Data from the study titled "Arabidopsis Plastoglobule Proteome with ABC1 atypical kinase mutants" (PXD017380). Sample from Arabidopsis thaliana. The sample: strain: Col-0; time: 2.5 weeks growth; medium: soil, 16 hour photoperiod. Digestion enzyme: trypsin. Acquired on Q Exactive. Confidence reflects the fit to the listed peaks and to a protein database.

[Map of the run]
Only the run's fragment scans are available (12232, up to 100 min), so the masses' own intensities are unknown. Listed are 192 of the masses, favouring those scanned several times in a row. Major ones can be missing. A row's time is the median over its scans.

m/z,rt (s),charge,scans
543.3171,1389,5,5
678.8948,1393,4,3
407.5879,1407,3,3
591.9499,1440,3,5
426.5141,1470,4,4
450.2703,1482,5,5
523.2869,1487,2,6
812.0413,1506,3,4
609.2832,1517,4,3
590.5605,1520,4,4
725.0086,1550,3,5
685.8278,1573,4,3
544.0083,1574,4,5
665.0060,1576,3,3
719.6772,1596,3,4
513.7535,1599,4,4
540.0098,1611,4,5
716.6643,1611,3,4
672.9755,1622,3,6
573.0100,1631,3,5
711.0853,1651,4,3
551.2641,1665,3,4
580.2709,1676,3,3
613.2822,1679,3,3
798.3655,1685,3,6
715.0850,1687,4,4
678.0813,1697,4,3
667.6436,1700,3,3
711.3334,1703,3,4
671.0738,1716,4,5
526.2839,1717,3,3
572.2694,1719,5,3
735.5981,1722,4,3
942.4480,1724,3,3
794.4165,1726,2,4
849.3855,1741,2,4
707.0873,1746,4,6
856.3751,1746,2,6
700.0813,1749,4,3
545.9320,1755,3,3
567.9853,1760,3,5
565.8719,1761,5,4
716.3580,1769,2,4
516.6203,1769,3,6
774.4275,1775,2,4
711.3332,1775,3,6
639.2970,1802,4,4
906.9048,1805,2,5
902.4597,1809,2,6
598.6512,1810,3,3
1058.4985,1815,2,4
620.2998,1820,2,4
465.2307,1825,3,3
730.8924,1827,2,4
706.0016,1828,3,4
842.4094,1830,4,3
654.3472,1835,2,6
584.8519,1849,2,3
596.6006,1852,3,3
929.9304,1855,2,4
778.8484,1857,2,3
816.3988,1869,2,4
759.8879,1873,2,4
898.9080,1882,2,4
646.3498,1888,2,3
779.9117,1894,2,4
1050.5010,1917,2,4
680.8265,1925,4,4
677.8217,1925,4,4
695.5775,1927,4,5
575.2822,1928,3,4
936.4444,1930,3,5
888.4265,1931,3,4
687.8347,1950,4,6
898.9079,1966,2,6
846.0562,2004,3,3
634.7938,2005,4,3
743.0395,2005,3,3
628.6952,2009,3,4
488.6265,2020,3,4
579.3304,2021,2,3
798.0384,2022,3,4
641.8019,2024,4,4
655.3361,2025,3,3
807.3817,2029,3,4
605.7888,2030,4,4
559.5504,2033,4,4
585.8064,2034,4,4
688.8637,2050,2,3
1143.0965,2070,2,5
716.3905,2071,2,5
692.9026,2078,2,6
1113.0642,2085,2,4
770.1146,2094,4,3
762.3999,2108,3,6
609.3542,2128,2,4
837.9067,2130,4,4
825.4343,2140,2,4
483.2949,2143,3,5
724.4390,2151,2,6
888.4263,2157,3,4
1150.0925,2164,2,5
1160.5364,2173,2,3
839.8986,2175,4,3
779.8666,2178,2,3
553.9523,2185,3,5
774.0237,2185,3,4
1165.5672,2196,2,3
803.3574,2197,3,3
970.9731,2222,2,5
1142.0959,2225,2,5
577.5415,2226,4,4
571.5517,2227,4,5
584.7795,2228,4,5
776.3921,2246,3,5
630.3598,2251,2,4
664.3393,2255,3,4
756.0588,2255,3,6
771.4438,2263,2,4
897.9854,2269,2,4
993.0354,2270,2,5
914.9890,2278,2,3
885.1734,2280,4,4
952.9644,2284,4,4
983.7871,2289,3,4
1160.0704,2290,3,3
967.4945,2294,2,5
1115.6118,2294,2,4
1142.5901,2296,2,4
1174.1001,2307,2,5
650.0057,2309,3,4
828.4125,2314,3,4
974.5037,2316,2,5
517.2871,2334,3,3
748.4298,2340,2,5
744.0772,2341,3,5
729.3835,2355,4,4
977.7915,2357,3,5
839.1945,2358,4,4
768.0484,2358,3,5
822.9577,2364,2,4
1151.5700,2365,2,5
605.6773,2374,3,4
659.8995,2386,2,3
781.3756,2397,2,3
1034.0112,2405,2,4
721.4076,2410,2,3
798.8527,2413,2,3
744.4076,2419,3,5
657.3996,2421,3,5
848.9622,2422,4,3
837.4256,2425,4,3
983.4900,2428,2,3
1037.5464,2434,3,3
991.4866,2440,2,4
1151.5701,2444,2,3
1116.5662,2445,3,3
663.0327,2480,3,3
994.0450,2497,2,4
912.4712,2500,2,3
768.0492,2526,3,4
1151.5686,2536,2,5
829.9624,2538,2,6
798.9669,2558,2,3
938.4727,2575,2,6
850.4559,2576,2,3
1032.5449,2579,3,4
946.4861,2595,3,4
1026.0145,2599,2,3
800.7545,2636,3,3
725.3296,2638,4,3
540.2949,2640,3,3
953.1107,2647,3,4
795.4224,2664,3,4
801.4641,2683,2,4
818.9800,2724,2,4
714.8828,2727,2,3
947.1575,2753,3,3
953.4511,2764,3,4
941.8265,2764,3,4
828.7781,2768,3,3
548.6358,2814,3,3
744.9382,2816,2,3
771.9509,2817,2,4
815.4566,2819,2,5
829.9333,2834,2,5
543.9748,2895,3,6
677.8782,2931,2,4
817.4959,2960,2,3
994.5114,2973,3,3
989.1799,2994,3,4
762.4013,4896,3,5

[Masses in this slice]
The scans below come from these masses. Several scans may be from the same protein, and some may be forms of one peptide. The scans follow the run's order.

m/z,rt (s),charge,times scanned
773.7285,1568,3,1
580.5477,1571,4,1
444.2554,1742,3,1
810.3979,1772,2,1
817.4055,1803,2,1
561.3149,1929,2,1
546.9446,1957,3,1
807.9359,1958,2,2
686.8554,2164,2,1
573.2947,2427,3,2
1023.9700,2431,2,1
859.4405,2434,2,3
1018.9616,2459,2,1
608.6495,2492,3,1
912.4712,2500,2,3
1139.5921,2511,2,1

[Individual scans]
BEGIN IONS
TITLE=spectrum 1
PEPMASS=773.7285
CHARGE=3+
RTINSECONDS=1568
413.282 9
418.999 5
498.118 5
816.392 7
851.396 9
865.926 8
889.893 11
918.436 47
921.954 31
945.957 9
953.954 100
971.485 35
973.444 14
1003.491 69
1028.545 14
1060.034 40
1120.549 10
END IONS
Marked peaks: b4 at 413.28, y14^2 at 816.39, y16^2 at 918.44, y17-CH4SO^2 at 921.95, y17^2 at 953.95, y18-CH4SO^2 at 971.49, y8 at 973.44, y18^2 at 1003.49, y19^2 at 1060.03
Likeliest peptide: SIIVAGFAESKKDHGNEM[Oxidation]IEK
Probability: 90%
Next best: none close
From: Peptidyl-prolyl cis-trans isomerase CYP38, chloroplastic (CYP38, Q9SSA5)

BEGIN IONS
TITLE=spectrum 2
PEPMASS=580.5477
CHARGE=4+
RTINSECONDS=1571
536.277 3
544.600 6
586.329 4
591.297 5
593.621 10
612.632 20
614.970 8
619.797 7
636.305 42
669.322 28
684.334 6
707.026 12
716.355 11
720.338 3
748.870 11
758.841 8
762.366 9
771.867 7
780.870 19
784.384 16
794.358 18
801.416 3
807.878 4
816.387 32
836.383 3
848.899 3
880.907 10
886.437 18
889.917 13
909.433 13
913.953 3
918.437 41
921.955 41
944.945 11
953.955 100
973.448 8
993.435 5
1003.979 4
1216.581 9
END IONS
Same neutral mass as scan 1, in a different charge state and at about the same time. Recurring here: that scan's y8, y14^2, y16^2 and y17^2.
Marked peaks: y4 at 536.28, y14^3 at 544.60, y15^3 at 593.62, y16^3 at 612.63, y17^3 at 636.31, y18^3 at 669.32, y19^3 at 707.03, y12^2 at 716.36, y13-CH4SO^2 at 748.87, y13-H2O^2 at 771.87, y13^2 at 780.87, y14-NH3^2 at 807.88, y14^2 at 816.39, y7 at 836.38, y15-H2O^2 at 880.91, y16-CH4SO^2 at 886.44, y15^2 at 889.92, y16-H2O^2 at 909.43, y16^2 at 918.44, y17-CH4SO^2 at 921.96, y17-H2O^2 at 944.95, y17^2 at 953.96, y8 at 973.45, y10 at 1216.58
Likeliest peptide: SIIVAGFAESKKDHGNEM[Oxidation]IEK
Probability: 99%
Next best: none close
From: Peptidyl-prolyl cis-trans isomerase CYP38, chloroplastic (CYP38, Q9SSA5)

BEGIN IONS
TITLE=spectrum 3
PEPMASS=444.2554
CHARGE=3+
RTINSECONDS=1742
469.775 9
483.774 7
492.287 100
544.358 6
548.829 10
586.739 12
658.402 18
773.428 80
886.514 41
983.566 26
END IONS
Marked peaks: y8-NH3^2 at 483.77, y8^2 at 492.29, y4 at 544.36, y9^2 at 548.83, y5 at 658.40, y6 at 773.43, y7 at 886.51, y8 at 983.57
Likeliest peptide: YALPIDNK[Carbamidomethyl]AIR
Probability: 70%
Next best: none close
From: Peptidyl-prolyl cis-trans isomerase CYP38, chloroplastic (CYP38, Q9SSA5), if the peptide is right

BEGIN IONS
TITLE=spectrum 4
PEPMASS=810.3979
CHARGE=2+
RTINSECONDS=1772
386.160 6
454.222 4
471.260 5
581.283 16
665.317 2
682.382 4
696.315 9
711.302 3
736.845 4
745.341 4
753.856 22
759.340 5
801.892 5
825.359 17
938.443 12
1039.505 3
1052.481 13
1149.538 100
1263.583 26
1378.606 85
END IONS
Marked peaks: b4 at 471.26, y4 at 581.28, y5 at 696.32, y12-NH3^2 at 745.34, y12^2 at 753.86, precursor-NH3^2 at 801.89, y6 at 825.36, y7 at 938.44, b9 at 1039.51, y8 at 1052.48, y9 at 1149.54, y10 at 1263.58, y11 at 1378.61
Likeliest peptide: IKDNPNIEDC[Carbamidomethyl]VFR
Probability: 99%
Next best: none close
From: Peptidyl-prolyl cis-trans isomerase CYP38, chloroplastic (CYP38, Q9SSA5)

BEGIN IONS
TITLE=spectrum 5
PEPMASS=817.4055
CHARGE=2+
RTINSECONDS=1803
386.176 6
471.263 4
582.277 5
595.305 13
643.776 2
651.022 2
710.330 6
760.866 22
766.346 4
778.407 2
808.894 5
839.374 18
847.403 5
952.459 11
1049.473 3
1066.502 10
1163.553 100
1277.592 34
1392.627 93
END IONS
Compared with scan 4, the neutral mass is about 14.02 Da heavier. The peaks in common include that scan's b4. Moved by the same mass: that scan's y4 to 595.31, y5 to 710.33, y6 to 839.37, y7 to 952.46, y8 to 1066.50.
Marked peaks: b4 at 471.26, y9^2 at 582.28, y4 at 595.31, y5 at 710.33, y12^2 at 760.87, b7-NH3 at 778.41, precursor-NH3^2 at 808.89, y6 at 839.37, y7 at 952.46, y8-NH3 at 1049.47, y8 at 1066.50, y9 at 1163.55, y10 at 1277.59, y11 at 1392.63
Likeliest peptide: IKDNPNIEDC[Carbamidomethyl]VFR[Methyl]
Probability: 80%
Next best: IKDNPNIED[Methyl]C[Carbamidomethyl]VFR (confidence 5%)
Positional isomers that this scan does not fully resolve.
From: Peptidyl-prolyl cis-trans isomerase CYP38, chloroplastic (CYP38, Q9SSA5)

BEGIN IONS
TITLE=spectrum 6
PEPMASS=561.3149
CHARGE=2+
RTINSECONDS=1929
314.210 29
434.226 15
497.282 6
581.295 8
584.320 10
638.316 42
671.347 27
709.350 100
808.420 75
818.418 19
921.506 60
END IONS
Marked peaks: b3 at 314.21, y4 at 434.23, y5 at 581.30, y6 at 638.32, y7 at 709.35, y8 at 808.42, y9 at 921.51
Likeliest peptide: SIIVAGFAESK
Probability: 99%
Next best: none close
From: Peptidyl-prolyl cis-trans isomerase CYP38, chloroplastic (CYP38, Q9SSA5)
Probably mixed in: VGFFSSGPPAR, charge 2, m/z 561.29; its peaks: y5 at 497.28, y6 at 584.32, y7 at 671.35, y8 at 818.42

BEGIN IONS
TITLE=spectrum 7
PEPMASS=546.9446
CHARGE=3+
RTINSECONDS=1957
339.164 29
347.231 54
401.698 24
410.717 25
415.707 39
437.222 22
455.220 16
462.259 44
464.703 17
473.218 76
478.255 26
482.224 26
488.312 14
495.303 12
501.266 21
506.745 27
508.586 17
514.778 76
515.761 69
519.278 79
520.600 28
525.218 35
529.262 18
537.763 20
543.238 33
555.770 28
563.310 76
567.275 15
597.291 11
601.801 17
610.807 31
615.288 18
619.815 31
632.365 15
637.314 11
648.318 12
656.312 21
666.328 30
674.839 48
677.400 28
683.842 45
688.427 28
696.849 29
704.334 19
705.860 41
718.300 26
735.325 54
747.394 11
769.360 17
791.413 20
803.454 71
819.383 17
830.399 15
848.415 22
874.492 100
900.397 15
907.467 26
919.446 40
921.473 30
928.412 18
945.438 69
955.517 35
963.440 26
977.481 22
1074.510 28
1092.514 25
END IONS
Marked peaks: b3-H2O at 339.16, y3 at 347.23, b7-H2O^2 at 415.71, y4 at 462.26, b8-H2O^2 at 473.22, b8^2 at 482.22, y9^2 at 529.26, y5 at 563.31, b6-H2O at 677.40, y12-H2O^2 at 696.85, y12^2 at 705.86, y7 at 791.41, b7-H2O at 830.40, b7 at 848.42, b8-H2O at 945.44, b8 at 963.44
Likeliest peptide: EVQKPLEDITDSLK plus an aluminium ion in place of three protons (+23.958 Da), site not determined
Probability: 90%
Next best: none close
From: Peptidyl-prolyl cis-trans isomerase CYP38, chloroplastic (CYP38, Q9SSA5)

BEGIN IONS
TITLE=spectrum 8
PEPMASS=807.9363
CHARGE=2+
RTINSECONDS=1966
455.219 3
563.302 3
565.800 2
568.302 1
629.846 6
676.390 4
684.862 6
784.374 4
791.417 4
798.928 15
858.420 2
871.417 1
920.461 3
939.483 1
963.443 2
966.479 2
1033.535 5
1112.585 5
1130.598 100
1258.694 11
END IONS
Against scan 7, this peptide measures about 23.95 Da lighter. Shared peaks include scan 7's y5 and y7. Moved by the same mass: that scan's b8 to 939.48.
Marked peaks: internal-PLED at 455.22, y5 at 563.30, y10^2 at 565.80, b10-H2O^2 at 568.30, y11^2 at 629.85, y6 at 676.39, y7 at 791.42, precursor-H2O^2 at 798.93, y8 at 920.46, b8 at 939.48, y9 at 1033.54, y10-H2O at 1112.59, y10 at 1130.60, y11 at 1258.69
Likeliest peptide: EVQKPLEDITDSLK
Probability: 99%
Next best: none close
From: Peptidyl-prolyl cis-trans isomerase CYP38, chloroplastic (CYP38, Q9SSA5)

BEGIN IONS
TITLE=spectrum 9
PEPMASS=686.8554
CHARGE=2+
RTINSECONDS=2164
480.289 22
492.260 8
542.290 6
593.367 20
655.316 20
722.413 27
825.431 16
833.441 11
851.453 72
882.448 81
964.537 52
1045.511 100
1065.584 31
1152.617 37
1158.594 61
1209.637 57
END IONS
Marked peaks: y5 at 593.37, y6 at 722.41, y7-H2O at 833.44, y7 at 851.45, y8 at 964.54, y9 at 1065.58, y10 at 1152.62, y11 at 1209.64
Likeliest peptide: YGSTLEELGLYK
Probability: 99%
Next best: none close
From: Peptidyl-prolyl cis-trans isomerase CYP38, chloroplastic (CYP38, Q9SSA5)

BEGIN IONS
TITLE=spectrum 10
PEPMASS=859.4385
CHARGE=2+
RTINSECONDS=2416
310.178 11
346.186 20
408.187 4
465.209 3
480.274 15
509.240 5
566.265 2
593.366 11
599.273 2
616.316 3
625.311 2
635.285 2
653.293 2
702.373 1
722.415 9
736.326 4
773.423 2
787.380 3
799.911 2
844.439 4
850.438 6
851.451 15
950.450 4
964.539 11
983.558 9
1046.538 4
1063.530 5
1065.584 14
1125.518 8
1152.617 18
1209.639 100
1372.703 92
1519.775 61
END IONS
Compared with scan 9, this peptide measures about 345.17 Da heavier. The peaks in common include that scan's y5, y6, y7, y8, y9, y10 and y11.
Marked peaks: y2 at 310.18, b4 at 509.24, b5 at 566.27, y5 at 593.37, b6-H2O at 635.29, b6 at 653.29, y6 at 722.42, b7-H2O at 736.33, y14-H2O^2 at 799.91, precursor-H2O^2 at 850.44, y7 at 851.45, y8 at 964.54, y9 at 1065.58, b10 at 1125.52, y10 at 1152.62, y11 at 1209.64, y12 at 1372.70, y13 at 1519.78
Likeliest peptide: TPFYGSTLEELGLYK
Probability: 99%
Next best: none close
From: Peptidyl-prolyl cis-trans isomerase CYP38, chloroplastic (CYP38, Q9SSA5)

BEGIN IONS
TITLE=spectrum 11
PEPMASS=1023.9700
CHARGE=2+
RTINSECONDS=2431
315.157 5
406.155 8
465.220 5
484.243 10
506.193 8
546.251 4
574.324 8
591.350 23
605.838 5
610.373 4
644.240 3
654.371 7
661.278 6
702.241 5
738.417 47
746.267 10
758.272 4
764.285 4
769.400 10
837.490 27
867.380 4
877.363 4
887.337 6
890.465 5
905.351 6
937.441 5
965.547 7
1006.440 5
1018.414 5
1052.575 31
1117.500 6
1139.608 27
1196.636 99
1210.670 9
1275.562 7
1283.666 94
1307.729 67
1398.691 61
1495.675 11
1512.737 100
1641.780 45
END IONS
Marked peaks: b3 at 406.16, y4-NH3 at 574.32, y4 at 591.35, y5 at 738.42, b6-H2O at 746.27, b6 at 764.29, y6 at 837.49, y7 at 965.55, y8 at 1052.58, y9 at 1139.61, y10 at 1196.64, y11 at 1283.67, y12 at 1398.69, y13 at 1512.74, y14 at 1641.78
Likeliest peptide: EEFENDSGSSQVFW[Dioxidation]LLK
Probability: 85%
Next best: none close
From: Peptidyl-prolyl cis-trans isomerase CYP38, chloroplastic (CYP38, Q9SSA5)

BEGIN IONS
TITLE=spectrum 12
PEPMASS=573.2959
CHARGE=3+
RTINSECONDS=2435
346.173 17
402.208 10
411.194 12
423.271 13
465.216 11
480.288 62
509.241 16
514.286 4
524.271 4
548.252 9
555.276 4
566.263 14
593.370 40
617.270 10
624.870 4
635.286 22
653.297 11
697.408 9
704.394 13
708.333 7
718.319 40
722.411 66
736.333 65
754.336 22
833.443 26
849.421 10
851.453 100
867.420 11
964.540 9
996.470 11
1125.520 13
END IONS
Same neutral mass as scan 10, in a different charge state and at about the same time. Recurring here: that scan's b4, b5, b6, b10, y5, y6, y7 and y8.
Marked peaks: b3 at 346.17, internal-PFYG at 465.22, y4 at 480.29, b4 at 509.24, b5-H2O at 548.25, b5 at 566.26, y5 at 593.37, b6-H2O at 635.29, b6 at 653.30, y6-H2O at 704.39, y6 at 722.41, b7-H2O at 736.33, b7 at 754.34, y7-H2O at 833.44, b8-H2O at 849.42, y7 at 851.45, b8 at 867.42, y8 at 964.54, b9 at 996.47, b10 at 1125.52
Likeliest peptide: TPFYGSTLEELGLYK
Probability: 95%
Next best: none close
From: Peptidyl-prolyl cis-trans isomerase CYP38, chloroplastic (CYP38, Q9SSA5)

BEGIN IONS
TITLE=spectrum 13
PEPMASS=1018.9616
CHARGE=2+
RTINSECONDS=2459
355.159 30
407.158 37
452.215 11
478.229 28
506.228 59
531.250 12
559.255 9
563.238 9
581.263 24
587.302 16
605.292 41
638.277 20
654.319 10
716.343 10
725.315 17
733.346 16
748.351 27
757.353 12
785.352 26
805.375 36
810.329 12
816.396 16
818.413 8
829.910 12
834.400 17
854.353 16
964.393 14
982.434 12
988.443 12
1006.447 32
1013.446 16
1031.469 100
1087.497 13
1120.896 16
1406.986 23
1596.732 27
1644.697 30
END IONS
Marked peaks: internal-EGPA at 355.16, b4 at 407.16, internal-PEGPA at 452.22, a5 at 478.23, b5 at 506.23, b6 at 605.29, b7 at 733.35, y7 at 748.35, y8 at 805.38, b8-H2O at 816.40, b8 at 834.40, b10-H2O at 988.44, b10 at 1006.45, y10-H2O at 1013.45, y10 at 1031.47
Likeliest peptide: SDGFVVQTGDPEGPAEGFID
Probability: 90%
Next best: none close
From: Peptidyl-prolyl cis-trans isomerase CYP38, chloroplastic (CYP38, Q9SSA5)

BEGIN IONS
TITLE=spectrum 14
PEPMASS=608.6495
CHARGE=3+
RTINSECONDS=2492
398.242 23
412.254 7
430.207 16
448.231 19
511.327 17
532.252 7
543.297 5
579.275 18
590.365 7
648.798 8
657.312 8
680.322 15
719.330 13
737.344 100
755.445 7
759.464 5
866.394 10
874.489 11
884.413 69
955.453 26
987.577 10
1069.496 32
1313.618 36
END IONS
Marked peaks: b4 at 398.24, internal-PFNA at 430.21, y4 at 448.23, b5 at 511.33, y5 at 579.28, b6-H2O at 590.37, y12-NH3^2 at 648.80, y12^2 at 657.31, y6 at 680.32, y7-H2O at 719.33, y7 at 737.34, b7 at 755.45, y8-H2O at 866.39, y8 at 884.41, y9 at 955.45, y10 at 1069.50, y12 at 1313.62
Likeliest peptide: AQVVIPFNAFGTMAMAR
Probability: 99%
Next best: none close
From: Peptidyl-prolyl cis-trans isomerase CYP38, chloroplastic (CYP38, Q9SSA5)

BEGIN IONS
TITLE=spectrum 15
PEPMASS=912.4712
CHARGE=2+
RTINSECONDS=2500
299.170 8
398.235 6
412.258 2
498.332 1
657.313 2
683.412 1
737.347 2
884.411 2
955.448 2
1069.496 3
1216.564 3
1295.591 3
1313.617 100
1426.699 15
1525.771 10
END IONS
Same neutral mass as scan 14, at another charge and at about the same time. Recurring here: scan 14's b4, y7, y8, y9, y10, y12 and y12^2.
Marked peaks: b3 at 299.17, b4 at 398.24, y12^2 at 657.31, y7 at 737.35, y8 at 884.41, y9 at 955.45, y10 at 1069.50, y11 at 1216.56, y12-H2O at 1295.59, y12 at 1313.62, y13 at 1426.70, y14 at 1525.77
Likeliest peptide: AQVVIPFNAFGTMAMAR
Probability: 99%
Next best: none close
From: Peptidyl-prolyl cis-trans isomerase CYP38, chloroplastic (CYP38, Q9SSA5)

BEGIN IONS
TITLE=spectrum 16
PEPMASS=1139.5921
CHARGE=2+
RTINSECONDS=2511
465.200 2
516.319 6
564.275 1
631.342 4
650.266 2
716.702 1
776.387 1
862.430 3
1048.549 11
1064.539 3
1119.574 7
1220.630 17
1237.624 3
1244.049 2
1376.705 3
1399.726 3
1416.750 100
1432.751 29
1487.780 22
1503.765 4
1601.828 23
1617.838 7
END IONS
Marked peaks: none
Likeliest peptide: unassigned

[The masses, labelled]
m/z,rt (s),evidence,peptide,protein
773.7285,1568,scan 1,SIIVAGFAESKKDHGNEM[Oxidation]IEK,CYP38
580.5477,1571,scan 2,SIIVAGFAESKKDHGNEM[Oxidation]IEK,CYP38
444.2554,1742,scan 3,YALPIDNK[Carbamidomethyl]AIR (uncertain),"CYP38, if the peptide is right"
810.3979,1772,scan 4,IKDNPNIEDC[Carbamidomethyl]VFR,CYP38
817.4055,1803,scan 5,IKDNPNIEDC[Carbamidomethyl]VFR[Methyl] (site uncertain),CYP38
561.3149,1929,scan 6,SIIVAGFAESK,CYP38
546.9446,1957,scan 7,EVQKPLEDITDSLK with an aluminium ion in place of three protons (+23.958 Da) (unlocalised),CYP38
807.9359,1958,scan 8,EVQKPLEDITDSLK,CYP38
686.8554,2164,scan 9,YGSTLEELGLYK,CYP38
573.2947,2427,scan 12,TPFYGSTLEELGLYK,CYP38
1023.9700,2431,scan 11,EEFENDSGSSQVFW[Dioxidation]LLK,CYP38
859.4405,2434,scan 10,TPFYGSTLEELGLYK,CYP38
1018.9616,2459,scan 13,SDGFVVQTGDPEGPAEGFID,CYP38
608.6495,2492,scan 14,AQVVIPFNAFGTMAMAR,CYP38
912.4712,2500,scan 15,AQVVIPFNAFGTMAMAR,CYP38
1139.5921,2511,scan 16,unassigned,-

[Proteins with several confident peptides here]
- Scans 1, 2, 4, 5, 6, 7, 8, 9, 10, 11, 12, 13, 14 and 15: 9 peptides of Peptidyl-prolyl cis-trans isomerase CYP38, chloroplastic (CYP38, Q9SSA5). These scans cover residues 120-133, 159-179, 247-259, 291-310 and 330-378 of its 437 residues. Scan 3 may belong here too.